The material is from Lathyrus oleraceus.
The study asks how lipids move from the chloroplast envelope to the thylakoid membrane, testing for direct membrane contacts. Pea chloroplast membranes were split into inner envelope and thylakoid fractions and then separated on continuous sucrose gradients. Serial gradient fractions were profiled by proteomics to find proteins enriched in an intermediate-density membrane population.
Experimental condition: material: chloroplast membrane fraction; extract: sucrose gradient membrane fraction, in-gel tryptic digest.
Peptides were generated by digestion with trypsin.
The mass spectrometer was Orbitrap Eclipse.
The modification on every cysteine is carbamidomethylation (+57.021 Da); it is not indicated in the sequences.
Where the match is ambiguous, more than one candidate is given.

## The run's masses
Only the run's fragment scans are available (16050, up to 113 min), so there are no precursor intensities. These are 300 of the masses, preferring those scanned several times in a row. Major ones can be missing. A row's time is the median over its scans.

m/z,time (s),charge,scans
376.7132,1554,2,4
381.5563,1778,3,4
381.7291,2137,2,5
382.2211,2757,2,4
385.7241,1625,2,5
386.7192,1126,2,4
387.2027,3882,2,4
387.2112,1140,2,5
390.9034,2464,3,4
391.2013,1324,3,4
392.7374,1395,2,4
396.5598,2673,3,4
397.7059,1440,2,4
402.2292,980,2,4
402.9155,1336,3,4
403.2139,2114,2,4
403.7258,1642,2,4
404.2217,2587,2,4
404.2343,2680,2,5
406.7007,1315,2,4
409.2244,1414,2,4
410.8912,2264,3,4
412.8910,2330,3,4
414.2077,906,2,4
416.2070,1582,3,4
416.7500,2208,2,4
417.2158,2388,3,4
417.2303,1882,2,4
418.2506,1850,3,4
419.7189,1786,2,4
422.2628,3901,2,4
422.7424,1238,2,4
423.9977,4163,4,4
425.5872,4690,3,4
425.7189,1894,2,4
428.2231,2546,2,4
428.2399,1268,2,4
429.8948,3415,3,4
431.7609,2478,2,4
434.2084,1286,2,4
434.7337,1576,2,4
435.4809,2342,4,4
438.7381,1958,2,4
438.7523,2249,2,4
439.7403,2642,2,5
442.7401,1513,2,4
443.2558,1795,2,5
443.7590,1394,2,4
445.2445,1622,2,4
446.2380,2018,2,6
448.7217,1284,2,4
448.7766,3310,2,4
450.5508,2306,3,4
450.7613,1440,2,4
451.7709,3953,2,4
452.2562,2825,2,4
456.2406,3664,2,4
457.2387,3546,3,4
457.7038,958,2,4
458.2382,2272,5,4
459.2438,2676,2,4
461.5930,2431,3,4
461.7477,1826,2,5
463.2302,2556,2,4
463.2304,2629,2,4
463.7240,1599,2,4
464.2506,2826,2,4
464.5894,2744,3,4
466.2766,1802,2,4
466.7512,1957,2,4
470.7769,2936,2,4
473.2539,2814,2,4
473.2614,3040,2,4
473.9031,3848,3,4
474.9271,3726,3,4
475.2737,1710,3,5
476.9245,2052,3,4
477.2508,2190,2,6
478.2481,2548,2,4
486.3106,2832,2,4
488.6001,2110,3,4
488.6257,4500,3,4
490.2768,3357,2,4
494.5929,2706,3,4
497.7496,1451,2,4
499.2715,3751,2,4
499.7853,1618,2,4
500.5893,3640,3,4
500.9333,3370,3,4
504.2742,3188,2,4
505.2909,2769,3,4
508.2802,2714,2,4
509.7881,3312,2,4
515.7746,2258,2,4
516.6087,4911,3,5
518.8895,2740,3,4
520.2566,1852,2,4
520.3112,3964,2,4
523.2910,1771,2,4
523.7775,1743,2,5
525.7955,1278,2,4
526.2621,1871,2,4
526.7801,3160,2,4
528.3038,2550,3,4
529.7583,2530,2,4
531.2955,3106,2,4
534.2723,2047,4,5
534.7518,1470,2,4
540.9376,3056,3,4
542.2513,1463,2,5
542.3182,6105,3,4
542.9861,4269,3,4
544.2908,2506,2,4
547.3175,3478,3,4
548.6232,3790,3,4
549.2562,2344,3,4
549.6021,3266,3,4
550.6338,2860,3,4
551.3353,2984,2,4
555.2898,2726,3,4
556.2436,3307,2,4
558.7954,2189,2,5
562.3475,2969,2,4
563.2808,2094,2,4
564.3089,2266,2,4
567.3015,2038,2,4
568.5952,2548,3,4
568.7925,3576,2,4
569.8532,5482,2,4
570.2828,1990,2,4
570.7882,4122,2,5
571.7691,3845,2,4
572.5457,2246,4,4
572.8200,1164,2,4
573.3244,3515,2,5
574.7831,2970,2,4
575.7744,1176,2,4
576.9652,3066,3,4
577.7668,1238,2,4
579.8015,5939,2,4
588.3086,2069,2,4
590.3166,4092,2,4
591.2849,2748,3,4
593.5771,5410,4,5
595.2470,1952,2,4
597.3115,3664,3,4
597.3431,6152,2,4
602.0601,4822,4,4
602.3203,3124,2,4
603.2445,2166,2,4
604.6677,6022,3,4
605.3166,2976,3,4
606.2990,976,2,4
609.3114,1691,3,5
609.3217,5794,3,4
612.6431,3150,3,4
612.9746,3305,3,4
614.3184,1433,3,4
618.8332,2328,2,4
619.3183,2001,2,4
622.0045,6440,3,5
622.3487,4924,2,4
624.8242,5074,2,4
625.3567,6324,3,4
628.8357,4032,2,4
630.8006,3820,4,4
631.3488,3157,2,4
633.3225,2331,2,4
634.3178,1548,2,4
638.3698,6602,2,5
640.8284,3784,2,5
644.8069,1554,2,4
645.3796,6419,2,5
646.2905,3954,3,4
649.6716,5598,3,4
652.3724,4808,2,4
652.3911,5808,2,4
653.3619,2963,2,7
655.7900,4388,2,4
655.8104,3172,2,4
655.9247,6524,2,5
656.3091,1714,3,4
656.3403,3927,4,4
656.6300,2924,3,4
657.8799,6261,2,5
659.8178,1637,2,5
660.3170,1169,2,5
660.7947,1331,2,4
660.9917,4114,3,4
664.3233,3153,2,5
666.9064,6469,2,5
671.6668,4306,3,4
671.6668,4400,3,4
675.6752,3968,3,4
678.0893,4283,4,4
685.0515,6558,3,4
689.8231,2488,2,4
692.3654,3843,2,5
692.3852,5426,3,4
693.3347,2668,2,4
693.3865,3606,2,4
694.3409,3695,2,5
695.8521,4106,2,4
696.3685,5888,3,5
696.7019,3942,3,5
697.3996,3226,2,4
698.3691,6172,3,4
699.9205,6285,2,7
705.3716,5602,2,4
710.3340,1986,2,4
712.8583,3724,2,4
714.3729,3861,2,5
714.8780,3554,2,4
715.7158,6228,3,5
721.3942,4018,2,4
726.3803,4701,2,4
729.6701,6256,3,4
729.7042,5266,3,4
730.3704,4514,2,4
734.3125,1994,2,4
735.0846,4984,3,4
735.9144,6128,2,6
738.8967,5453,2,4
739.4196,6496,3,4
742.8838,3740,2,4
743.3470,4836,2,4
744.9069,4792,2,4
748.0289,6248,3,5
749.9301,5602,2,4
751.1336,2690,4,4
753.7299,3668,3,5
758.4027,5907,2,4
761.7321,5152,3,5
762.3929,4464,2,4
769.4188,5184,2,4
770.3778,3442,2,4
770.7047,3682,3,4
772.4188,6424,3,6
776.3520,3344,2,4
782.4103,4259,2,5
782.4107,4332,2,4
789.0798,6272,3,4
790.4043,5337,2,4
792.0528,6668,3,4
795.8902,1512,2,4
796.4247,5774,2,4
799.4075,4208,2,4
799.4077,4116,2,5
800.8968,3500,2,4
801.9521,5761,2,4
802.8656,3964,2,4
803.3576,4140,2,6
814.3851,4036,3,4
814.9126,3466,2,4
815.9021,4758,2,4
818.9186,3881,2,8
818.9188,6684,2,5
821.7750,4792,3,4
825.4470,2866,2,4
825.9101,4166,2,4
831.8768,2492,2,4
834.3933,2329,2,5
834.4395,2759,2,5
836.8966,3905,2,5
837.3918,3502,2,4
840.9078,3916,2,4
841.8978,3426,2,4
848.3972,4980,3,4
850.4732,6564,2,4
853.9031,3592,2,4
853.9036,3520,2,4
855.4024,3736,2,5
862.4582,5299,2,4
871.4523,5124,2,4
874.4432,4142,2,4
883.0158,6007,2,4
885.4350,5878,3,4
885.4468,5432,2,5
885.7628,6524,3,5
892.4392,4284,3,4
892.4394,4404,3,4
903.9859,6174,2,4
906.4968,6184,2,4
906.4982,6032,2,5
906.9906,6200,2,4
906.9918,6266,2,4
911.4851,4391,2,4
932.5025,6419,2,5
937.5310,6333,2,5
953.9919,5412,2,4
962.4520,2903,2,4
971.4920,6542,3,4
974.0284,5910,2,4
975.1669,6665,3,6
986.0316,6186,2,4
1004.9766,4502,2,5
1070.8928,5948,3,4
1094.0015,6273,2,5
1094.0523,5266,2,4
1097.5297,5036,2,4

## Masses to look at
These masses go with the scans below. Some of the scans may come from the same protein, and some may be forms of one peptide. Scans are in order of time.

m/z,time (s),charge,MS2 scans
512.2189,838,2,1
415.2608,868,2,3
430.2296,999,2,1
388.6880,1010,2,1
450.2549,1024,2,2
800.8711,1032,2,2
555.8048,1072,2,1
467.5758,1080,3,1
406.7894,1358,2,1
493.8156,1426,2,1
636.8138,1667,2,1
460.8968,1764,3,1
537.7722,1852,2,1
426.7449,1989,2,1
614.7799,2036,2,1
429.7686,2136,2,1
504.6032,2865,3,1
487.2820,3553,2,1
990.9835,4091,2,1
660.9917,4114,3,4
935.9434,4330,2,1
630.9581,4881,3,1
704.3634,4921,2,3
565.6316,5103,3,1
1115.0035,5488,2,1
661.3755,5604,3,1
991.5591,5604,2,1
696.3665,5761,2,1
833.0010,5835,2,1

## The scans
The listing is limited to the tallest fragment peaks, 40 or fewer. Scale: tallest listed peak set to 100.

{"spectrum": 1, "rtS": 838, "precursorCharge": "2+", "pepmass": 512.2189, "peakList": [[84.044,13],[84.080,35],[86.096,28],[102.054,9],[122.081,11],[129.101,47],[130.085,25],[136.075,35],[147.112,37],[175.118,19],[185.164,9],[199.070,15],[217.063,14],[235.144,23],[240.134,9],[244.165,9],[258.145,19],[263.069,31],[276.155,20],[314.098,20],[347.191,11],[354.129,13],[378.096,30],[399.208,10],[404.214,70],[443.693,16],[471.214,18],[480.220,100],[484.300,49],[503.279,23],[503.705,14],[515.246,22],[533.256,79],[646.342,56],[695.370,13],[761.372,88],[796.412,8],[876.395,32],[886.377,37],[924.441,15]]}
Marked peaks: y1 +K at 147.112, y2 +E at 276.155, y3 +A at 347.191, y4 +G at 404.214, y5 +E at 533.256, y6 +I at 646.342, y7 +D at 761.372, y8 +D at 876.395, b2 +M[Oxidation]D at 263.069, b3 +D at 378.096, y1-H2O at 129.101, y1-NH3 at 130.085, y2-H2O at 258.145, y5-H2O at 515.246, b2-CH4SO at 199.070, b3-CH4SO at 314.098, p-CH4SO(2+) at 480.220, p-NH3(2+) at 503.705, immonium E-H2O at 84.044, immonium K-NH3 at 84.080, immonium L/I at 86.096, immonium E at 102.054
Ranking:
- M[Oxidation]DDIEGAEK, probability 0.99
From: Pentatricopeptide repeat-containing protein At1g02150 (KIW84_056884, A0A9D4X4F0)

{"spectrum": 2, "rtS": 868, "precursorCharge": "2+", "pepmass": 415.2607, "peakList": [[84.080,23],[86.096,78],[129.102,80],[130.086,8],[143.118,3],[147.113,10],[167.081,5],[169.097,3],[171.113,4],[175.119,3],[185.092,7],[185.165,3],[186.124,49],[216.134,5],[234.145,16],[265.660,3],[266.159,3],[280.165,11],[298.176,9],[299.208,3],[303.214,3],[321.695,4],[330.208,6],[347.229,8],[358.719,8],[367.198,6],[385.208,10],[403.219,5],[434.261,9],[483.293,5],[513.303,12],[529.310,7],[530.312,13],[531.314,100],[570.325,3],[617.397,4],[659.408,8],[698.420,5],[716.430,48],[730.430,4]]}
Marked peaks: y1 +K at 147.113, y2 +S at 234.145, y3 +I at 347.229, y4 +S at 434.261, y5 +P at 531.314, y5(2+) at 266.159, y6 +K at 659.408, y6(2+) at 330.208, y7 +G at 716.430, y7(2+) at 358.719, b2 +IG at 171.113, b3 +K at 299.208, b5 +PS at 483.293, y1-H2O at 129.102, y1-NH3 at 130.086, y2-H2O at 216.134, y5-H2O at 513.303, y6-NH3(2+) at 321.695, y7-H2O at 698.420, a2 at 143.118, int(PS-H2O) at 167.081, int(PS) at 185.092, int(GK) at 186.124, int(PSI-H2O) at 280.165, int(PSI) at 298.176, int(PSIS) at 385.208, immonium K-NH3 at 84.080, immonium L/I at 86.096
Ranking:
- IGKPSISK, probability 0.50
- IGKPSLSK, probability 0.50
The I/L forms fit the peaks equally well.
From: Protein RETICULATA, chloroplastic (KIW84_034296, A0A9D4Y2F9)

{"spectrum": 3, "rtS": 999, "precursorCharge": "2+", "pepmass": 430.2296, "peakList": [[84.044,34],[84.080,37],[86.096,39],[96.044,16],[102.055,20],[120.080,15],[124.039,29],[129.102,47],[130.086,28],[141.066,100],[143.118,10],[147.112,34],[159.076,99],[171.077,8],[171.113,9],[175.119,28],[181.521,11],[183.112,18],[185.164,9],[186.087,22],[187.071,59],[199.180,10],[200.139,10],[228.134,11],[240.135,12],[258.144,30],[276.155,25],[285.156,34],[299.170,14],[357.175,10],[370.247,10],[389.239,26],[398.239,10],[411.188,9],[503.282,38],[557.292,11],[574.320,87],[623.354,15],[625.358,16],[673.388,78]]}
Marked peaks: y1 +K at 147.112, y2 +E at 276.155, y3 +L at 389.239, y4 +N at 503.282, y5 +A at 574.320, y6 +V at 673.388, b2 +GE at 187.071, b4 +VA at 357.175, y1-H2O at 129.102, y1-NH3 at 130.086, y5-NH3 at 557.292, a2 at 159.076, a3 at 258.144, int(VA-CO) at 143.118, int(VA) at 171.113, int(AN) at 186.087, int(NL-CO) at 200.139, int(NL) at 228.134, int(VAN) at 285.156, int(ANL) at 299.170, int(VANL) at 398.239, immonium E-H2O at 84.044, immonium K-NH3 at 84.080, immonium L/I at 86.096, immonium E at 102.055
Ranking:
- GEVANLEK, probability 0.99
From: Bifunctional aspartokinase/homoserine dehydrogenase 1 (KIW84_071920, A0A9D4ZWH6)

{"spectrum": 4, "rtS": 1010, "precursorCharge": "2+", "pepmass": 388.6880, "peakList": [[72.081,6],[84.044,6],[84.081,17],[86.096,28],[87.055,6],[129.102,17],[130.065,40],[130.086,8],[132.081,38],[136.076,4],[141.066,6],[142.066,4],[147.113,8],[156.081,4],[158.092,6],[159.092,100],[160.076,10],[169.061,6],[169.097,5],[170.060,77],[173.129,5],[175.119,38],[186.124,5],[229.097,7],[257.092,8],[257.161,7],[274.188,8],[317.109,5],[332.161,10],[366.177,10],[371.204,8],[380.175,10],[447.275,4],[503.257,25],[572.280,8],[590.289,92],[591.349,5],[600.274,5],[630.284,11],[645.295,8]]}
Marked peaks: no ion series assigned
Ranking: none found

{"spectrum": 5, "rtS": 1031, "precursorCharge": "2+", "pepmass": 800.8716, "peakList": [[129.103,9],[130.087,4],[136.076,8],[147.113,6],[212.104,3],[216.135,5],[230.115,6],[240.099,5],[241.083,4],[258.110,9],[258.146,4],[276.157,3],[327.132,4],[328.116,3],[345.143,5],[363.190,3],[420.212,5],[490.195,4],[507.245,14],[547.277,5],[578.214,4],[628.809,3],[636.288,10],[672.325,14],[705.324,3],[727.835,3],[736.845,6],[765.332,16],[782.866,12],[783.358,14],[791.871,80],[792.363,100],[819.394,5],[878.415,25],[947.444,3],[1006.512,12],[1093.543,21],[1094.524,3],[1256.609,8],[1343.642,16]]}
Marked peaks: y1 +K at 147.113, y2 +E at 276.157, y3 +S at 363.190, y4 +G at 420.212, y5 +S at 507.245, y6 +E at 636.288, y7 +E at 765.332, y8 +L at 878.415, y9 +K at 1006.512, y10 +S at 1093.543, y10(2+) at 547.277, y11 +Y at 1256.609, y11(2+) at 628.809, y12 +S at 1343.642, y12(2+) at 672.325, y13(2+) +E at 736.845, b2 +QE at 258.110, b3 +S at 345.143, y1-H2O at 129.103, y1-NH3 at 130.087, y2-H2O at 258.146, y13-H2O(2+) at 727.835, b2-H2O at 240.099, b2-NH3 at 241.083, b3-H2O at 327.132, b3-NH3 at 328.116, b4-H2O at 490.195, b5-NH3 at 578.214, b6-H2O at 705.324, b7-NH3 at 819.394, b8-H2O at 947.444, a2 at 230.115, p-H2O(2+) at 791.871, p-NH3(2+) at 792.363, int(SK) at 216.135, immonium Y at 136.076
Ranking:
- QESYSKLEESGSEK, probability 0.99
From: Plastid inner envelope membrane protein (FAX1, A0A0B4R6Z8)

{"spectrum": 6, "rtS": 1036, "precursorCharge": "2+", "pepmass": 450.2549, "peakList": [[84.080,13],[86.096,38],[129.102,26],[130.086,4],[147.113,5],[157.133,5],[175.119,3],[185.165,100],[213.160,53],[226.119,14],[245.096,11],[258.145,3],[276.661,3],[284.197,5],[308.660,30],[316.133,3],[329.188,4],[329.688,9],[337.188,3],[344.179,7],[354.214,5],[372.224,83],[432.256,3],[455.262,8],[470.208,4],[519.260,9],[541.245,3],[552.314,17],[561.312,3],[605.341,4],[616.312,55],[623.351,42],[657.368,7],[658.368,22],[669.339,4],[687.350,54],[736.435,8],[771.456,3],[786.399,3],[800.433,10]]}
Marked peaks: y1 +K at 147.113, y3 +PQ at 372.224, y4 +M[Oxidation] at 519.260, y5 +P at 616.312, y5(2+) at 308.660, y6 +A at 687.350, y6(2+) at 344.179, y7 +L at 800.433, b2 +VL at 213.160, b3 +A at 284.197, y1-H2O at 129.102, y1-NH3 at 130.086, y2-NH3 at 258.145, y3-H2O at 354.214, y4-CH4SO at 455.262, y5-CH4SO at 552.314, y5-CH4SO(2+) at 276.661, y6-CH4SO at 623.351, y7-CH4SO at 736.435, a2 at 185.165, int(PQ) at 226.119, int(PM[Oxidation]) at 245.096, int(APM[Oxidation]) at 316.133, int(PM[Oxidation]PQ) at 470.208, immonium K-NH3 at 84.080, immonium L/I at 86.096
Ranking:
- VLAPM[Oxidation]PQK, probability 0.99
From: Plastid transcriptionally active 6 (KIW84_052575, A0A9D5AFF5)

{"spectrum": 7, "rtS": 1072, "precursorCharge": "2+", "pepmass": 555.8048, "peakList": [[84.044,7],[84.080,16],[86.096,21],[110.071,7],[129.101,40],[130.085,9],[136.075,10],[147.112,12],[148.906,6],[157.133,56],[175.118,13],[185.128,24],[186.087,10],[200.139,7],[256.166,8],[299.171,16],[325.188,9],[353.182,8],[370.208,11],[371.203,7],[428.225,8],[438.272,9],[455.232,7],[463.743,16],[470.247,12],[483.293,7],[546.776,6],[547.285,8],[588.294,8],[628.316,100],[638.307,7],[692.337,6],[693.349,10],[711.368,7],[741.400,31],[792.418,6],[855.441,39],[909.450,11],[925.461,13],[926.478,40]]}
Marked peaks: y1 +R at 175.118, y4 +SHA at 470.247, y6 +AS at 628.316, y7 +L at 741.400, y7(2+) at 371.203, y8 +N at 855.441, y8(2+) at 428.225, y9 +A at 926.478, y9(2+) at 463.743, b2 +AL at 185.128, b3 +A at 256.166, b4 +N at 370.208, b5 +L at 483.293, y9-NH3 at 909.450, y9-NH3(2+) at 455.232, b4-NH3 at 353.182, b8-NH3 at 711.368, a2 at 157.133, p-NH3(2+) at 547.285, int(AN) at 186.087, int(LAN) at 299.171, immonium L/I at 86.096, immonium H at 110.071
Ranking:
- ALANLASSHAR, probability 0.99
From: Protein phosphatase (KIW84_054374, A0A9D5AI79)

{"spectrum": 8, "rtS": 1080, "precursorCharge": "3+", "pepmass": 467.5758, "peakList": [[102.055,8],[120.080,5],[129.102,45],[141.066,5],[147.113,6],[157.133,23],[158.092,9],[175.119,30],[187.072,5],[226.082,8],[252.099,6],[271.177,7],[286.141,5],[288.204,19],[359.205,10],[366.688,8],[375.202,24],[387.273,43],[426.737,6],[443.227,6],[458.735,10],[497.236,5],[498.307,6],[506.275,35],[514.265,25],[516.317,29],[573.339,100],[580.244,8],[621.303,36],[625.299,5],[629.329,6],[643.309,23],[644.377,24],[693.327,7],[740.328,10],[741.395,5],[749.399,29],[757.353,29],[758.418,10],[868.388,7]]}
Marked peaks: y1 +R at 175.119, y2 +L at 288.204, y3 +V at 387.273, y4 +E at 516.317, y5 +G at 573.339, y6 +A at 644.377, y7 +N at 758.418, b4 at 443.227, b5 +A at 514.265, b6 +E at 643.309, b7 +N at 757.353, y1-NH3 at 158.092, y2-NH3 at 271.177, y4-H2O at 498.307, y7-NH3 at 741.395, b2-H2O(2+) at 120.080, b5-NH3 at 497.236, b6-H2O at 625.299, b7-NH3 at 740.328, b9-NH3 at 868.388, int(EG) at 187.072, int(GEV) at 286.141, immonium E at 102.055
Ranking:
- KQEGAENAGEVLR, probability 0.99
From: Bifunctional aspartokinase/homoserine dehydrogenase 1 (KIW84_071920, A0A9D4ZWH6)

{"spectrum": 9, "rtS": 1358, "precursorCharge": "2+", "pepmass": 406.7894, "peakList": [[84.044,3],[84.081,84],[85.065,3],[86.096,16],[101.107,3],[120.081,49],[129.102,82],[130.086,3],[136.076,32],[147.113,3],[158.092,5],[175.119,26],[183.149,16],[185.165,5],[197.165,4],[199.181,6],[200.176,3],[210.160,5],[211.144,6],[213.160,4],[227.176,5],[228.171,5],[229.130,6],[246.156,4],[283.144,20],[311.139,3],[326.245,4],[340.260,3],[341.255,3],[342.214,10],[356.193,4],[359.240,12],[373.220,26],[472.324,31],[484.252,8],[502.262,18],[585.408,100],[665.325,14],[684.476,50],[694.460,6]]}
Marked peaks: y1 +R at 175.119, y2 +A at 246.156, y3 +L at 359.240, y4 +I at 472.324, y5 +I at 585.408, y6 +V at 684.476, b2 +KV at 228.171, b3 +I at 341.255, y1-NH3 at 158.092, y2-NH3 at 229.130, y3-NH3 at 342.214, b2-H2O at 210.160, b2-NH3 at 211.144, a1 at 101.107, a2 at 200.176, int(VI-CO) at 185.165, int(II-CO) at 199.181, int(VI) at 213.160, int(II) at 227.176, int(VII) at 326.245, int(IIL) at 340.260, immonium K-NH3 at 84.081, immonium L/I at 86.096
Ranking:
- KVIILAR, probability 0.99
From: Bifunctional aspartokinase/homoserine dehydrogenase 1 (KIW84_071920, A0A9D4ZWH6)

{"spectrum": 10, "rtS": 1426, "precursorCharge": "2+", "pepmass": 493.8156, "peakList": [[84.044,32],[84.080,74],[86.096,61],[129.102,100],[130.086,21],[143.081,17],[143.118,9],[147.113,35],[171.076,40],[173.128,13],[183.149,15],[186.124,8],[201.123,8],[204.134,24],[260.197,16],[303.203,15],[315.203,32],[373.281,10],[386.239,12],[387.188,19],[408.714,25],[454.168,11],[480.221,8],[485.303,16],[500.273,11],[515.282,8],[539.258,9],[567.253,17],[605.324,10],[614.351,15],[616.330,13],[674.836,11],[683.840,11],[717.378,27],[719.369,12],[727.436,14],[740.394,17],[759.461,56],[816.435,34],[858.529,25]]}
Marked peaks: y1 +K at 147.113, y2 +L at 260.197, y3 +I at 373.281, y7 at 759.461, y8 +V at 858.529, b3 +KVS at 315.203, b5 +EA at 515.282, b6 +V at 614.351, b7 +I at 727.436, y1-H2O at 129.102, y1-NH3 at 130.086, p-NH3(2+) at 485.303, int(VSEA) at 387.188, immonium E-H2O at 84.044, immonium K-NH3 at 84.080, immonium L/I at 86.096
Ranking:
- KVSEAVILK, probability 0.99
From: Bifunctional aspartokinase/homoserine dehydrogenase 1 (KIW84_071920, A0A9D4ZWH6)

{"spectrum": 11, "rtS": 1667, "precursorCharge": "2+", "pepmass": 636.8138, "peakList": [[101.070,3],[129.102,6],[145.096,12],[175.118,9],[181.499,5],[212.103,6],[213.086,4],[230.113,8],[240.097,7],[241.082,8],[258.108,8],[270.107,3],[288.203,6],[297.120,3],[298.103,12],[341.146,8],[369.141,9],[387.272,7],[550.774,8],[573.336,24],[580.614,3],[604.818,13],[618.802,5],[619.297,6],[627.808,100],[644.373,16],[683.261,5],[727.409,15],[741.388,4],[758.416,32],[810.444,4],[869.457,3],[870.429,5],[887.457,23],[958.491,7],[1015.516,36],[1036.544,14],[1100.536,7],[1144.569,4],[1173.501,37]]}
Relative to scan 8, this peptide measures about 128.09 Da lighter. The peaks in common include scan 8's y1, y2, y3, y5, y6 and y7.
Marked peaks: y1 +R at 175.118, y2 +L at 288.203, y3 +V at 387.272, y5 +GE at 573.336, y6 +A at 644.373, y7 +N at 758.416, y8 +E at 887.457, y9 +A at 958.491, y10 +G at 1015.516, y11 +E at 1144.569, b2 +QE at 258.108, y7-NH3 at 741.388, y8-NH3 at 870.429, b2-H2O at 240.097, b2-NH3 at 241.082, b3-H2O at 297.120, b3-NH3 at 298.103, b4-NH3 at 369.141, b7-NH3 at 683.261, a1 at 101.070, a2 at 230.113, p-H2O(2+) at 627.808
Ranking:
- QEGAENAGEVLR, probability 0.99
From: Bifunctional aspartokinase/homoserine dehydrogenase 1 (KIW84_071920, A0A9D4ZWH6)

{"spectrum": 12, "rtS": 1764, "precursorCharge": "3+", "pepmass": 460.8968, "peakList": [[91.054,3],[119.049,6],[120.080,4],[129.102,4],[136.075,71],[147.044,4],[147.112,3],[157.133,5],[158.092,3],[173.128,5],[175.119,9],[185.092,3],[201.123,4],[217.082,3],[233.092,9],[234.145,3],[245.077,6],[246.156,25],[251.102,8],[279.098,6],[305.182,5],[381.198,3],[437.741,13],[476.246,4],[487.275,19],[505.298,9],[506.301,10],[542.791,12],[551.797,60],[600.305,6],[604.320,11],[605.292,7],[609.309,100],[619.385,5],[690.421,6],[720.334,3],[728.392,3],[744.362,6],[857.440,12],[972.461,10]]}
Marked peaks: y1 +R at 175.119, y2 +A at 246.156, y4 +TE at 476.246, y5 +E at 605.292, y6(2+) +R at 381.198, y7(2+) +L at 437.741, y8(2+) +V at 487.275, y9(2+) +E at 551.797, y10(2+) +D at 609.309, b2 +YD at 279.098, y1-NH3 at 158.092, y6-NH3 at 744.362, y7-NH3 at 857.440, y9-H2O(2+) at 542.791, y10-H2O(2+) at 600.305, a2 at 251.102, int(DE-CO) at 217.082, int(DE) at 245.077, immonium Y at 136.075
Ranking:
- YDEVLRETEAR, probability 0.99
From: Protein RETICULATA, chloroplastic (KIW84_034296, A0A9D4Y2F9)

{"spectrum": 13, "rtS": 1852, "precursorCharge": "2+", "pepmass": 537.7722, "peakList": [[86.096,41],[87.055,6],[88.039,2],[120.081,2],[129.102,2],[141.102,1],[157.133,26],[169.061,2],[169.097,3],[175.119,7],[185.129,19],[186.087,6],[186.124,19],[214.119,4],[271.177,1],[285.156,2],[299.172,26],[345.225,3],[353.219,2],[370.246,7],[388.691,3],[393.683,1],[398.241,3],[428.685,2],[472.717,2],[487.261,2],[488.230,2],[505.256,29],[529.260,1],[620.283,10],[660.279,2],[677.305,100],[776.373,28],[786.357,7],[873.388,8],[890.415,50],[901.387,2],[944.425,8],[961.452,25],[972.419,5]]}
Marked peaks: y1 +R at 175.119, y3 +GL at 345.225, y4 +C at 505.256, y5 +D at 620.283, y6 +G at 677.305, y7 +V at 776.373, y7(2+) at 388.691, y8 +N at 890.415, y9 +A at 961.452, b2 +IA at 185.129, b3 +N at 299.172, b4 +V at 398.241, y4-NH3 at 488.230, y6-NH3 at 660.279, y8-NH3 at 873.388, y9-NH3 at 944.425, y9-NH3(2+) at 472.717, a2 at 157.133, a3 at 271.177, a4 at 370.246, p-NH3(2+) at 529.260, int(AN) at 186.087, int(NV-CO) at 186.124, int(NV) at 214.119, int(ANV) at 285.156, immonium L/I at 86.096, immonium N at 87.055, immonium D at 88.039
Ranking:
- IANVGDCGLR, probability 0.99
From: Protein phosphatase (KIW84_054374, A0A9D5AI79)

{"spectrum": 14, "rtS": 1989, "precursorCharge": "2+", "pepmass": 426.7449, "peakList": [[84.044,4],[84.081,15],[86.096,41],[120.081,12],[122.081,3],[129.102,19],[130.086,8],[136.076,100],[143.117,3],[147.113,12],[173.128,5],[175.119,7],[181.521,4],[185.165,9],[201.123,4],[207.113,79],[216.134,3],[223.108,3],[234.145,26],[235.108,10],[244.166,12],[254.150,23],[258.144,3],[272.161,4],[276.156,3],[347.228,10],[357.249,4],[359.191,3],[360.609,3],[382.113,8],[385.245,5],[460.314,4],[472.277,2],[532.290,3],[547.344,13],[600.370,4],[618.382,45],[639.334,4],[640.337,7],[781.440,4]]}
Marked peaks: y1 +K at 147.113, y2 +S at 234.145, y3 +I at 347.228, y4 +L at 460.314, y5 +S at 547.344, y6 +A at 618.382, y7 +Y at 781.440, b2 +AY at 235.108, y1-H2O at 129.102, y1-NH3 at 130.086, y2-H2O at 216.134, y6-H2O at 600.370, a2 at 207.113, int(SL-CO) at 173.128, int(SL) at 201.123, int(ASL-H2O) at 254.150, int(ASL) at 272.161, int(ASLI) at 385.245, immonium K-NH3 at 84.081, immonium L/I at 86.096, immonium Y at 136.076
Ranking:
- AYASLISK, probability 0.99
From: Pentatricopeptide repeat-containing protein At1g02150 (KIW84_056884, A0A9D4X4F0)

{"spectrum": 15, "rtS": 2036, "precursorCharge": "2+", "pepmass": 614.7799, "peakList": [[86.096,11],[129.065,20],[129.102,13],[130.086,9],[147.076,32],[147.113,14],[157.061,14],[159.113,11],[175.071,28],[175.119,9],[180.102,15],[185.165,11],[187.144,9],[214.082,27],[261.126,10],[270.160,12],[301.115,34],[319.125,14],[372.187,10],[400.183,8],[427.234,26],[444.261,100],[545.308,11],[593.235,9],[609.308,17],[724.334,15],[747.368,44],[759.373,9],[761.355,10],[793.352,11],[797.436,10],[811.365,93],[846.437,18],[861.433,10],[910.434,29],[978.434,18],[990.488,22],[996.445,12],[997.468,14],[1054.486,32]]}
Marked peaks: no ion series assigned
Ranking: no peptide assigned

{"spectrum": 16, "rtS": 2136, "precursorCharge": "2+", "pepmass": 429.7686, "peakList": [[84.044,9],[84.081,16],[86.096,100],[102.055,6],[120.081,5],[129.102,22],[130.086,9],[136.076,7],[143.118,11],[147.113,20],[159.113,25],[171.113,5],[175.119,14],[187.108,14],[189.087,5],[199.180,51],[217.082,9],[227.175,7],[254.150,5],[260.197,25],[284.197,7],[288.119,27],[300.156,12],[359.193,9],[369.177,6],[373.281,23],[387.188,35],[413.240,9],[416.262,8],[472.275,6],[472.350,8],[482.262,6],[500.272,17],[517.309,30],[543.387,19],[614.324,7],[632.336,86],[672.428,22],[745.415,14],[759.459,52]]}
Relative to scan 10, this peptide measures about 128.09 Da lighter. The peaks in common include scan 10's y1, y2, y3 and y7. Shifted by that mass: scan 10's b3 to 187.108 (b2 here), b5 to 387.188 (b4 here).
Marked peaks: y1 +K at 147.113, y2 +L at 260.197, y3 +I at 373.281, y4 +V at 472.350, y5 +A at 543.387, y6 +E at 672.428, y7 +S at 759.459, b2 +VS at 187.108, b4 +EA at 387.188, y1-H2O at 129.102, y1-NH3 at 130.086, b4-H2O at 369.177, a2 at 159.113, a4 at 359.193, int(AV-CO) at 143.118, int(AV) at 171.113, int(SE-CO) at 189.087, int(SE) at 217.082, int(AVI) at 284.197, int(SEA) at 288.119, int(EAV) at 300.156, int(EAVI) at 413.240, immonium E-H2O at 84.044, immonium K-NH3 at 84.081, immonium L/I at 86.096, immonium E at 102.055
Ranking:
- VSEAVILK, probability 0.99
From: Bifunctional aspartokinase/homoserine dehydrogenase 1 (KIW84_071920, A0A9D4ZWH6)
Probably co-isolated: LIDTAGIR, charge 2, m/z 429.76; its peaks: y1 at 175.119, b2 at 227.175, y4 at 416.262, y5 at 517.309, y6 at 632.336, y7 at 745.415

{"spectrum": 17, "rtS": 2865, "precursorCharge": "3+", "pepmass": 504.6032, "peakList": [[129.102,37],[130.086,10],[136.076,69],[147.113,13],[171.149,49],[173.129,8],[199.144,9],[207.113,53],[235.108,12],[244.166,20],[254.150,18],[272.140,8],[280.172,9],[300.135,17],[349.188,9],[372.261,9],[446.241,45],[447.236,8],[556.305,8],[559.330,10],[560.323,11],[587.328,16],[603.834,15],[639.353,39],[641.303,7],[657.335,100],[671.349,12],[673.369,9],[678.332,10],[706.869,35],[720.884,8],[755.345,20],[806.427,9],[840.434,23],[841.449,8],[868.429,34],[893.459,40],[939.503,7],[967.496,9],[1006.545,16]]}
Against scan 14, the neutral mass is about 659.31 Da heavier. Shared peaks include that scan's b2 and y1. Moved by the same mass: that scan's y2 to 893.459 (y8 here), y3 to 1006.545 (y9 here).
Marked peaks: y1 +K at 147.113, y6 at 678.332, y7 +K at 806.427, y8 +S at 893.459, y8(2+) at 447.236, y9 +I at 1006.545, y10(2+) +L at 560.323, y11(2+) +S at 603.834, y12(2+) +A at 639.353, y13(2+) +Y at 720.884, b2 +AY at 235.108, y1-H2O at 129.102, y1-NH3 at 130.086, a2 at 207.113, immonium Y at 136.076
Ranking:
- AYASLISKDELSSK, probability 0.99
From: Pentatricopeptide repeat-containing protein At1g02150 (KIW84_056884, A0A9D4X4F0)

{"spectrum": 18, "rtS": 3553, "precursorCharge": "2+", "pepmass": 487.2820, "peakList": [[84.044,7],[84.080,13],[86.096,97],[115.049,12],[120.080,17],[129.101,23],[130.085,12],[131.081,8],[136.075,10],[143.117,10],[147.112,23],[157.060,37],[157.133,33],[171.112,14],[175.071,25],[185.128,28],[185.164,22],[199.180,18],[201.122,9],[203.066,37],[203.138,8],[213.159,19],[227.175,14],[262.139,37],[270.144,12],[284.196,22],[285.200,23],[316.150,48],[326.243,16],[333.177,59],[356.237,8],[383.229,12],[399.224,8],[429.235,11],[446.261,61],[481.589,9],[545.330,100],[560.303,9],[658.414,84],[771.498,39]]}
Marked peaks: y1 +K at 147.112, y2 +D at 262.139, y3 +A at 333.177, y4 +I at 446.261, y5 +V at 545.330, y6 +L at 658.414, y7 +L at 771.498, b2 +SD at 203.066, b3 +L at 316.150, b4 +L at 429.235, y1-H2O at 129.101, y1-NH3 at 130.085, a2 at 175.071, int(IA-CO) at 157.133, int(IA) at 185.128, int(LV-CO) at 185.164, int(LL-CO) at 199.180, int(LV) at 213.159, int(LL) at 227.175, int(VIA) at 284.196, int(LLV) at 326.243, int(VIAD) at 399.224, immonium K-NH3 at 84.080, immonium L/I at 86.096
Ranking:
- SDLLVIADK, probability 0.99
From: Plastid transcriptionally active 6 (KIW84_052575, A0A9D5AFF5)

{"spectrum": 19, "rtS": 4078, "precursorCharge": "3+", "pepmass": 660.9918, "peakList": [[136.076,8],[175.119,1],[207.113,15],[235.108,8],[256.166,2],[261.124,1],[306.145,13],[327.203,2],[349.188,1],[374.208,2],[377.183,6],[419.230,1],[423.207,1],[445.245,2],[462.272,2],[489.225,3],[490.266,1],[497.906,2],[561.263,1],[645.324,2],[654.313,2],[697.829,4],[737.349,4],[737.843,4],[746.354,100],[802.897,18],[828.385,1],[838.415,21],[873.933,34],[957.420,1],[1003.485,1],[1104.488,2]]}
Marked peaks: y1 +R at 175.119, y4 +PGC at 489.225, y5 +R at 645.324, y7(2+) +AE at 423.207, y9(2+) +FE at 561.263, y11(2+) +SV at 654.313, y12(2+) +S at 697.829, y13(2+) +P at 746.354, y14(2+) +L at 802.897, y15(2+) +A at 838.415, y16(2+) +A at 873.933, b2 +AY at 235.108, b3 +A at 306.145, b4 +A at 377.183, b5 +L at 490.266, y7-NH3 at 828.385, y8-NH3 at 957.420, y9-NH3 at 1104.488, y13-H2O(2+) at 737.349, y13-NH3(2+) at 737.843, a2 at 207.113, a4 at 349.188, a5 at 462.272, int(AAL) at 256.166, int(YAAL) at 419.230, immonium Y at 136.076
Ranking:
- AYAALPSSVFEAERPGCR, probability 0.99
From: Protein RETICULATA, chloroplastic (KIW84_034296, A0A9D4Y2F9)

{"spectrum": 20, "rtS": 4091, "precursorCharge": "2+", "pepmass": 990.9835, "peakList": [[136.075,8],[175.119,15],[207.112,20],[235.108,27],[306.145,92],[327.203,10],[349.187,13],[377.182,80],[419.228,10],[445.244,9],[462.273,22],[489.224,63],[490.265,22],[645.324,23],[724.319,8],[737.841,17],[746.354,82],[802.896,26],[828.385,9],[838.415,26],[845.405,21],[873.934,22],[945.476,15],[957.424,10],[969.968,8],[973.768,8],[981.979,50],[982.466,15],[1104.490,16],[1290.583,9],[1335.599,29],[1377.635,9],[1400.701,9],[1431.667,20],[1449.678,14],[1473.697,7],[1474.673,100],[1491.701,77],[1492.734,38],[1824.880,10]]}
Same neutral mass as scan 19, at another charge and at about the same time. Recurring here: that scan's b5, y1, y4, y5, y13(2+), y14(2+), y15(2+) and y16(2+).
Marked peaks: y1 +R at 175.119, y4 +PGC at 489.224, y5 +R at 645.324, y7 +AE at 845.405, y13 at 1491.701, y13(2+) at 746.354, y14(2+) +L at 802.896, y15(2+) +A at 838.415, y16(2+) +A at 873.934, b2 +AY at 235.108, b3 +A at 306.145, b4 +A at 377.182, b5 +L at 490.265, b14 at 1492.734, y7-NH3 at 828.385, y8-NH3 at 957.424, y9-NH3 at 1104.490, y11-NH3 at 1290.583, y13-H2O at 1473.697, y13-NH3 at 1474.673, y13-NH3(2+) at 737.841, a2 at 207.112, a4 at 349.187, a5 at 462.273, p-H2O(2+) at 981.979, p-NH3(2+) at 982.466, int(YAAL) at 419.228, immonium Y at 136.075
Ranking:
- AYAALPSSVFEAERPGCR, probability 0.90
From: Protein RETICULATA, chloroplastic (KIW84_034296, A0A9D4Y2F9)

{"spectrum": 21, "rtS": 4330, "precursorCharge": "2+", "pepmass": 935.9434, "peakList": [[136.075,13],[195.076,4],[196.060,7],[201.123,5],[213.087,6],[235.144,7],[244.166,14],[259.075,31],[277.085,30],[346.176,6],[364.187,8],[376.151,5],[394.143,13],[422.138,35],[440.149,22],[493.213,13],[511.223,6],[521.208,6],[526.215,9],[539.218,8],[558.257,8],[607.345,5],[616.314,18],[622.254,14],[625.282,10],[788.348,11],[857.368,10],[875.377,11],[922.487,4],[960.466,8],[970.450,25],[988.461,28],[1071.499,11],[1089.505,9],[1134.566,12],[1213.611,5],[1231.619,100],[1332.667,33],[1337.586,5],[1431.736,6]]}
Marked peaks: y2 +PK at 244.166, y5 +YSI at 607.345, y8 +TDV at 922.487, y10 +PD at 1134.566, y11 +P at 1231.619, y11(2+) at 616.314, y12 +T at 1332.667, y13 +V at 1431.736, b2 +EM[Oxidation] at 277.085, b3 +Y at 440.149, b4 +V at 539.218, y11-H2O at 1213.611, b2-CH4SO at 213.087, b2-H2O at 259.075, b3-CH4SO at 376.151, b3-H2O at 422.138, b4-H2O at 521.208, b5-H2O at 622.254, a4 at 511.223, int(VT) at 201.123, int(YVT-H2O) at 346.176, int(YVT) at 364.187, int(PPDTD) at 526.215, int(PPDTDV) at 625.282, immonium Y at 136.075
Ranking:
- EM[Oxidation]YVTPPDTDVYSIPK, probability 0.99
From: Plastid transcriptionally active 6 (KIW84_052575, A0A9D5AFF5)

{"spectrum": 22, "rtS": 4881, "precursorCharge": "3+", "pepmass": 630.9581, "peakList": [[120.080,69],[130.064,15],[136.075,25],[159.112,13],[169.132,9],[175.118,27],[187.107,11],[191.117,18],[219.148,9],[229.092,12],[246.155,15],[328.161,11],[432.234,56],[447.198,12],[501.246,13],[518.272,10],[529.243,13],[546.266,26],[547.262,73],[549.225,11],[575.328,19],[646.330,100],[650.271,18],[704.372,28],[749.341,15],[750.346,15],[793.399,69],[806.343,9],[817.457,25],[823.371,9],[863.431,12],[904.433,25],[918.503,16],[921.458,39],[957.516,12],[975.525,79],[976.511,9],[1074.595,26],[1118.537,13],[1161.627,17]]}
Marked peaks: y1 +R at 175.118, y2 +A at 246.155, y3 +W at 432.234, y4 +D at 547.262, y5 +V at 646.330, y6 +F at 793.399, y7 +Q at 921.458, b4 at 447.198, b5 +V at 546.266, b8 +YGG at 823.371, y7-NH3 at 904.433, y10-CH4SO at 1118.537, b5-NH3 at 529.243, b8-NH3 at 806.343, a2 at 191.117, a5 at 518.272, int(NN) at 229.092, int(NNV) at 328.161, immonium F at 120.080, immonium Y at 136.075
Ranking:
- FANNVYGGM[Oxidation]QFVDWAR, probability 0.99
From: Protein RETICULATA, chloroplastic (KIW84_034296, A0A9D4Y2F9)
Probably co-isolated: VSVGTLEWITR, charge 2, m/z 630.85; its peaks: b2 at 187.107, y4 at 575.328, y5 at 704.372, y6 at 817.457, y7 at 918.503, y8 at 975.525, y9 at 1074.595, y10 at 1161.627

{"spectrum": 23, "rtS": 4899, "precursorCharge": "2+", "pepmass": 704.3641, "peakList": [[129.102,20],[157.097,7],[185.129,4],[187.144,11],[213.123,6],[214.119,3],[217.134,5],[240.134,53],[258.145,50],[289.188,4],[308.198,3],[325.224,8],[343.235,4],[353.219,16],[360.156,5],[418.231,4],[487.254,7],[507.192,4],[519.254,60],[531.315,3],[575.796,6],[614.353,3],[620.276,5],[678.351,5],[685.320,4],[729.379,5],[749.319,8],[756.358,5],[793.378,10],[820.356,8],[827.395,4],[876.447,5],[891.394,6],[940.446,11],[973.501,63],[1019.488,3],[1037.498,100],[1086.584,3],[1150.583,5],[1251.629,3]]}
Marked peaks: y3 +AAK at 289.188, y4 +E at 418.231, y5 +L at 531.315, y6 +M[Oxidation] at 678.351, y7 +D at 793.378, y8 +F at 940.446, y9 +P at 1037.498, y9(2+) at 519.254, y10 +L at 1150.583, y10(2+) at 575.796, y11 +T at 1251.629, b2 +GV at 157.097, b3 +T at 258.145, y6-CH4SO at 614.353, y7-CH4SO at 729.379, y8-CH4SO at 876.447, y9-CH4SO at 973.501, y9-H2O at 1019.488, y9-CH4SO(2+) at 487.254, y10-CH4SO at 1086.584, b3-H2O at 240.134, b4-H2O at 353.219, a2 at 129.102, int(PFD) at 360.156, int(PFDM[Oxidation]) at 507.192, int(PFDM[Oxidation]L) at 620.276, int(PFDM[Oxidation]LE) at 749.319
Ranking:
- GVTLPFDM[Oxidation]LEAAK, probability 0.99
From: Protein RETICULATA, chloroplastic (KIW84_034296, A0A9D4Y2F9)

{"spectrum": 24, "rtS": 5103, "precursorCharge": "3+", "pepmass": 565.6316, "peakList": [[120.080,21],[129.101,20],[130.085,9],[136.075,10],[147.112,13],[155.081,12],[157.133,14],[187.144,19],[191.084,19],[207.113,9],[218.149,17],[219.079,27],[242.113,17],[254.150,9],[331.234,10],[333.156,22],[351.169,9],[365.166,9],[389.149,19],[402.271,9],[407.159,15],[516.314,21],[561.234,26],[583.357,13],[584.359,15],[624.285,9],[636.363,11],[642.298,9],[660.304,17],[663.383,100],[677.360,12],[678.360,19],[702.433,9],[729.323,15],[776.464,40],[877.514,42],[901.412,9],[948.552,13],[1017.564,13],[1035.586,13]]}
Marked peaks: y1 +K at 147.112, y2 +A at 218.149, y3 +L at 331.234, y4 +A at 402.271, y5 +N at 516.314, y6 +F at 663.383, y7 +L at 776.464, y8 +T at 877.514, y9 +A at 948.552, y10 +S at 1035.586, b2 +M[Oxidation]A at 219.079, b4 +ST at 407.159, b6 +PG at 561.234, b7 +V at 660.304, y1-H2O at 129.101, y1-NH3 at 130.085, y10-H2O at 1017.564, b2-CH4SO at 155.081, b3-CH4SO at 242.113, b4-H2O at 389.149, b7-H2O at 642.298, b8-H2O at 729.323, b10-H2O at 901.412, a2 at 191.084, int(PGV) at 254.150, int(FNA) at 333.156, immonium F at 120.080
Ranking:
- M[Oxidation]ASTPGVSATLFNALAK, probability 0.99
From: Bifunctional aspartokinase/homoserine dehydrogenase 1 (KIW84_071920, A0A9D4ZWH6)

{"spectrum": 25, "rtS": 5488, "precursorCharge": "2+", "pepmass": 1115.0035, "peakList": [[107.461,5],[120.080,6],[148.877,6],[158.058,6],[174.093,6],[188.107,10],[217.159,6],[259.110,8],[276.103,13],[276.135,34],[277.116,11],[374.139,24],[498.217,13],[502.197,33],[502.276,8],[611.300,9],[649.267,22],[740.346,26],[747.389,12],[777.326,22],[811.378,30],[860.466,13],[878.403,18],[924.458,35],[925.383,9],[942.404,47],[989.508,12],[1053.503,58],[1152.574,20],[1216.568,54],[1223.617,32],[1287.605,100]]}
Marked peaks: y7 at 942.404, b5 at 498.217, b6 +L at 611.300, b7 +E at 740.346, b8 +A at 811.378, b9 +L at 924.458, b10 +E at 1053.503, b11 +Y at 1216.568, b12 +A at 1287.605, y2-H2O at 276.135, y2-NH3 at 277.116, y7-CH4SO at 878.403, y7-NH3 at 925.383, b9-CH4SO at 860.466, b10-CH4SO at 989.508, b11-CH4SO at 1152.574, int(M[Oxidation]Q) at 276.103, int(PEM[Oxidation]) at 374.139, int(PEM[Oxidation]Q) at 502.197, int(PEM[Oxidation]QF) at 649.267, int(PEM[Oxidation]QFQ) at 777.326, immonium F at 120.080
Ranking:
- AM[Oxidation]AAHLEALEYAPEM[Oxidation]QFQF, probability 0.90
From: cytochrome-b5 reductase (KIW84_032865, A0A9D4XYP2)

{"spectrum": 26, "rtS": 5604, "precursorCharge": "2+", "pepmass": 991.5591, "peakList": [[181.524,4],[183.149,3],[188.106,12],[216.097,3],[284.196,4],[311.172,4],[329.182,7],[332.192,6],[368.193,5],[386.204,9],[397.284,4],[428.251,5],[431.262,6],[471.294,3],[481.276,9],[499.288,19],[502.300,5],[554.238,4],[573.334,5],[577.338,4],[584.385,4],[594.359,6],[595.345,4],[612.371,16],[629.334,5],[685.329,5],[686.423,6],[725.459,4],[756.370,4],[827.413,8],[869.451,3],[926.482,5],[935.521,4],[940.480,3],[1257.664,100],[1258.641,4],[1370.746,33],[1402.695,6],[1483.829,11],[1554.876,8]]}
Marked peaks: y3 +GQK at 332.192, y4 +V at 431.262, y5 +A at 502.300, y6 +A at 573.334, y7 +L at 686.423, y12 at 1257.664, y12(2+) at 629.334, y13 +I at 1370.746, y14 +I at 1483.829, y15 +A at 1554.876, b3 +LSQ at 329.182, b4 +V at 428.251, b5 +A at 499.288, b6 +I at 612.371, b7 +I at 725.459, b3-H2O at 311.172, b5-H2O at 481.276, b6-H2O at 594.359, b6-NH3 at 595.345, a5 at 471.294, int(SQ) at 216.097, int(VAI) at 284.196, int(SQVA) at 386.204, int(VAII) at 397.284
Ranking:
- LSQVAIIPNCSILAAVGQK, probability 0.99
From: Bifunctional aspartokinase/homoserine dehydrogenase 1 (KIW84_071920, A0A9D4ZWH6)

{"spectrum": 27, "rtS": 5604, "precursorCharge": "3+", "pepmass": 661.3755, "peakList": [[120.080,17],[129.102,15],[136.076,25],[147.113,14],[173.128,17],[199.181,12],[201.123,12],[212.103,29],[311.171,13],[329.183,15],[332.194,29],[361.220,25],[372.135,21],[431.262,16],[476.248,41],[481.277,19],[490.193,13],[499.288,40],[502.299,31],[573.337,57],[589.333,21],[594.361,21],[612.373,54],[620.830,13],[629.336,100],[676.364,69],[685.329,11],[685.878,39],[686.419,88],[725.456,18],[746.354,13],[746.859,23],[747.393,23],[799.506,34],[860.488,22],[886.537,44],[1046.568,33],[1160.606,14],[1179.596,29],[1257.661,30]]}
The same neutral mass as scan 26, in a different charge state and at about the same time. Recurring here: scan 26's b7, y3, y4, y5, y6, y7, y12 and y12(2+).
Marked peaks: y1 +K at 147.113, y3 +GQ at 332.194, y4 +V at 431.262, y5 +A at 502.299, y6 +A at 573.337, y7 +L at 686.419, y8 +I at 799.506, y9 +S at 886.537, y10 +C at 1046.568, y11 +N at 1160.606, y12 +P at 1257.661, y12(2+) at 629.336, y13(2+) +I at 685.878, b2 +LS at 201.123, b3 +Q at 329.183, b5 +VA at 499.288, b6 +I at 612.373, b7 +I at 725.456, y1-H2O at 129.102, b3-H2O at 311.171, b5-H2O at 481.277, b6-H2O at 594.361, a2 at 173.128, int(PN) at 212.103, int(PNC) at 372.135
Ranking:
- LSQVAIIPNCSILAAVGQK, probability 0.99
From: Bifunctional aspartokinase/homoserine dehydrogenase 1 (KIW84_071920, A0A9D4ZWH6)

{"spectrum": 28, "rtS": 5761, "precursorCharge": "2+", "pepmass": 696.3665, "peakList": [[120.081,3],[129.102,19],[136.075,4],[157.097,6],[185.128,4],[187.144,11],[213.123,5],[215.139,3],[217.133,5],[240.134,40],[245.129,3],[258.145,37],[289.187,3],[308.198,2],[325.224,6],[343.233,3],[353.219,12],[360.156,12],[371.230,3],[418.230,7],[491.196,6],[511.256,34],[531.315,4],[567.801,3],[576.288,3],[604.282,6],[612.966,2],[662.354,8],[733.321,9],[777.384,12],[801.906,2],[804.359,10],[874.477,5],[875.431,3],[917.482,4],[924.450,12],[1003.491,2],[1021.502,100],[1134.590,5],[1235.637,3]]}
Relative to scan 23, this peptide measures about 16.00 Da lighter. The peaks in common include scan 23's b2, b3, y3, y4 and y5. Moved by the same mass, divided by the ion's charge: that scan's y6 to 662.354, y7 to 777.384, y8 to 924.450, y9 to 1021.502, y9(2+) to 511.256.
Marked peaks: y3 +AAK at 289.187, y4 +E at 418.230, y5 +L at 531.315, y6 +M at 662.354, y7 +D at 777.384, y8 +F at 924.450, y9 +P at 1021.502, y9(2+) at 511.256, y10 +L at 1134.590, y10(2+) at 567.801, y11 +T at 1235.637, b2 +GV at 157.097, b3 +T at 258.145, b4 +L at 371.230, y9-H2O at 1003.491, b3-H2O at 240.134, b4-H2O at 353.219, a2 at 129.102, a4 at 343.233, int(TL-CO) at 187.144, int(TL) at 215.139, int(PF-CO) at 217.133, int(PF) at 245.129, int(PFD) at 360.156, int(PFDM) at 491.196, int(PFDML) at 604.282, int(PFDMLE) at 733.321, immonium F at 120.081
Ranking:
- GVTLPFDMLEAAK, probability 0.99
From: Protein RETICULATA, chloroplastic (KIW84_034296, A0A9D4Y2F9)

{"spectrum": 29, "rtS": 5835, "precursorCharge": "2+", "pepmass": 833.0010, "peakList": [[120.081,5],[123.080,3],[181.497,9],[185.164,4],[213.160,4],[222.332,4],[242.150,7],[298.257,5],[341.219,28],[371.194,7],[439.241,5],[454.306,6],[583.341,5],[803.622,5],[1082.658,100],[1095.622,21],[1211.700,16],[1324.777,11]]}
Marked peaks: y10 at 1082.658, y11 +E at 1211.700, y12 +L at 1324.777, b2 +LV at 213.160, b3 +Q at 341.219, b4 +L at 454.306, b5 +E at 583.341, a2 at 185.164, int(QL) at 242.150, int(QLE) at 371.194
Ranking:
- LVQLEPSLTVSILPR, probability 0.90
From: Plastidal glycolate/glycerate translocator 1 (KIW84_043311, A0A9D4XEV5)

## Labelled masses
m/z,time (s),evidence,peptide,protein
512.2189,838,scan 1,M[Oxidation]DDIEGAEK,Pentatricopeptide repeat-containing protein At1g02150 (A0A9D4X4F0)
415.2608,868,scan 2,IGKPSISK (I or L uncertain),"Protein RETICULATA, chloroplastic (A0A9D4Y2F9)"
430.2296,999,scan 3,GEVANLEK,Bifunctional aspartokinase/homoserine dehydrogenase 1 (A0A9D4ZWH6)
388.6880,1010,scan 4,unknown,-
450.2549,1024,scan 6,VLAPM[Oxidation]PQK,Plastid transcriptionally active 6 (A0A9D5AFF5)
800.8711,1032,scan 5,QESYSKLEESGSEK,FAX1
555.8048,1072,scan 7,ALANLASSHAR,Protein phosphatase (A0A9D5AI79)
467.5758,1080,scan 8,KQEGAENAGEVLR,Bifunctional aspartokinase/homoserine dehydrogenase 1 (A0A9D4ZWH6)
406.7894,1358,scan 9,KVIILAR,Bifunctional aspartokinase/homoserine dehydrogenase 1 (A0A9D4ZWH6)
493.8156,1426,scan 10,KVSEAVILK,Bifunctional aspartokinase/homoserine dehydrogenase 1 (A0A9D4ZWH6)
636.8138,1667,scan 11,QEGAENAGEVLR,Bifunctional aspartokinase/homoserine dehydrogenase 1 (A0A9D4ZWH6)
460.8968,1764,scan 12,YDEVLRETEAR,"Protein RETICULATA, chloroplastic (A0A9D4Y2F9)"
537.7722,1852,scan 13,IANVGDCGLR,Protein phosphatase (A0A9D5AI79)
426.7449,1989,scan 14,AYASLISK,Pentatricopeptide repeat-containing protein At1g02150 (A0A9D4X4F0)
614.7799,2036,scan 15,unknown,-
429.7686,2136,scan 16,VSEAVILK,Bifunctional aspartokinase/homoserine dehydrogenase 1 (A0A9D4ZWH6)
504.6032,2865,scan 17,AYASLISKDELSSK,Pentatricopeptide repeat-containing protein At1g02150 (A0A9D4X4F0)
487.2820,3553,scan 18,SDLLVIADK,Plastid transcriptionally active 6 (A0A9D5AFF5)
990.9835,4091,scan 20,AYAALPSSVFEAERPGCR,"Protein RETICULATA, chloroplastic (A0A9D4Y2F9)"
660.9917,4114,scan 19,AYAALPSSVFEAERPGCR,"Protein RETICULATA, chloroplastic (A0A9D4Y2F9)"
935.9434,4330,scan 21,EM[Oxidation]YVTPPDTDVYSIPK,Plastid transcriptionally active 6 (A0A9D5AFF5)
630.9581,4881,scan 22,FANNVYGGM[Oxidation]QFVDWAR,"Protein RETICULATA, chloroplastic (A0A9D4Y2F9)"
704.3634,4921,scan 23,GVTLPFDM[Oxidation]LEAAK,"Protein RETICULATA, chloroplastic (A0A9D4Y2F9)"
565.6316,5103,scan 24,M[Oxidation]ASTPGVSATLFNALAK,Bifunctional aspartokinase/homoserine dehydrogenase 1 (A0A9D4ZWH6)
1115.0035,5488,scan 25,AM[Oxidation]AAHLEALEYAPEM[Oxidation]QFQF,cytochrome-b5 reductase (A0A9D4XYP2)
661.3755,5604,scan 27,LSQVAIIPNCSILAAVGQK,Bifunctional aspartokinase/homoserine dehydrogenase 1 (A0A9D4ZWH6)
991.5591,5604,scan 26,LSQVAIIPNCSILAAVGQK,Bifunctional aspartokinase/homoserine dehydrogenase 1 (A0A9D4ZWH6)
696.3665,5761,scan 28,GVTLPFDMLEAAK,"Protein RETICULATA, chloroplastic (A0A9D4Y2F9)"
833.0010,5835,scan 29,LVQLEPSLTVSILPR,Plastidal glycolate/glycerate translocator 1 (A0A9D4XEV5)

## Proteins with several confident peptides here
- Scans 1, 14 and 17: 3 peptides of Pentatricopeptide repeat-containing protein At1g02150 (KIW84_056884, A0A9D4X4F0). These scans cover residues 359-367 and 491-504 of its 536 residues.
- Scans 2, 12, 19, 20, 22, 23 and 28: 5 peptides of Protein RETICULATA, chloroplastic (KIW84_034296, A0A9D4Y2F9). These scans cover residues 166-189, 289-296, 305-322 and 427-442 of its 447 residues.
- Scans 3, 8, 9, 10, 11, 16, 24, 26 and 27: 8 peptides of Bifunctional aspartokinase/homoserine dehydrogenase 1 (KIW84_071920, A0A9D4ZWH6). These scans cover residues 324-332, 479-514, 622-629, 776-782 and 826-838 of its 916 residues.
- Scans 6, 18 and 21: 3 peptides of Plastid transcriptionally active 6 (KIW84_052575, A0A9D5AFF5). These scans cover residues 154-177 and 265-273 of its 320 residues.
- Scans 7 and 13: 2 peptides of Protein phosphatase (KIW84_054374, A0A9D5AI79). These scans cover residues 162-171 and 252-262 of its 310 residues.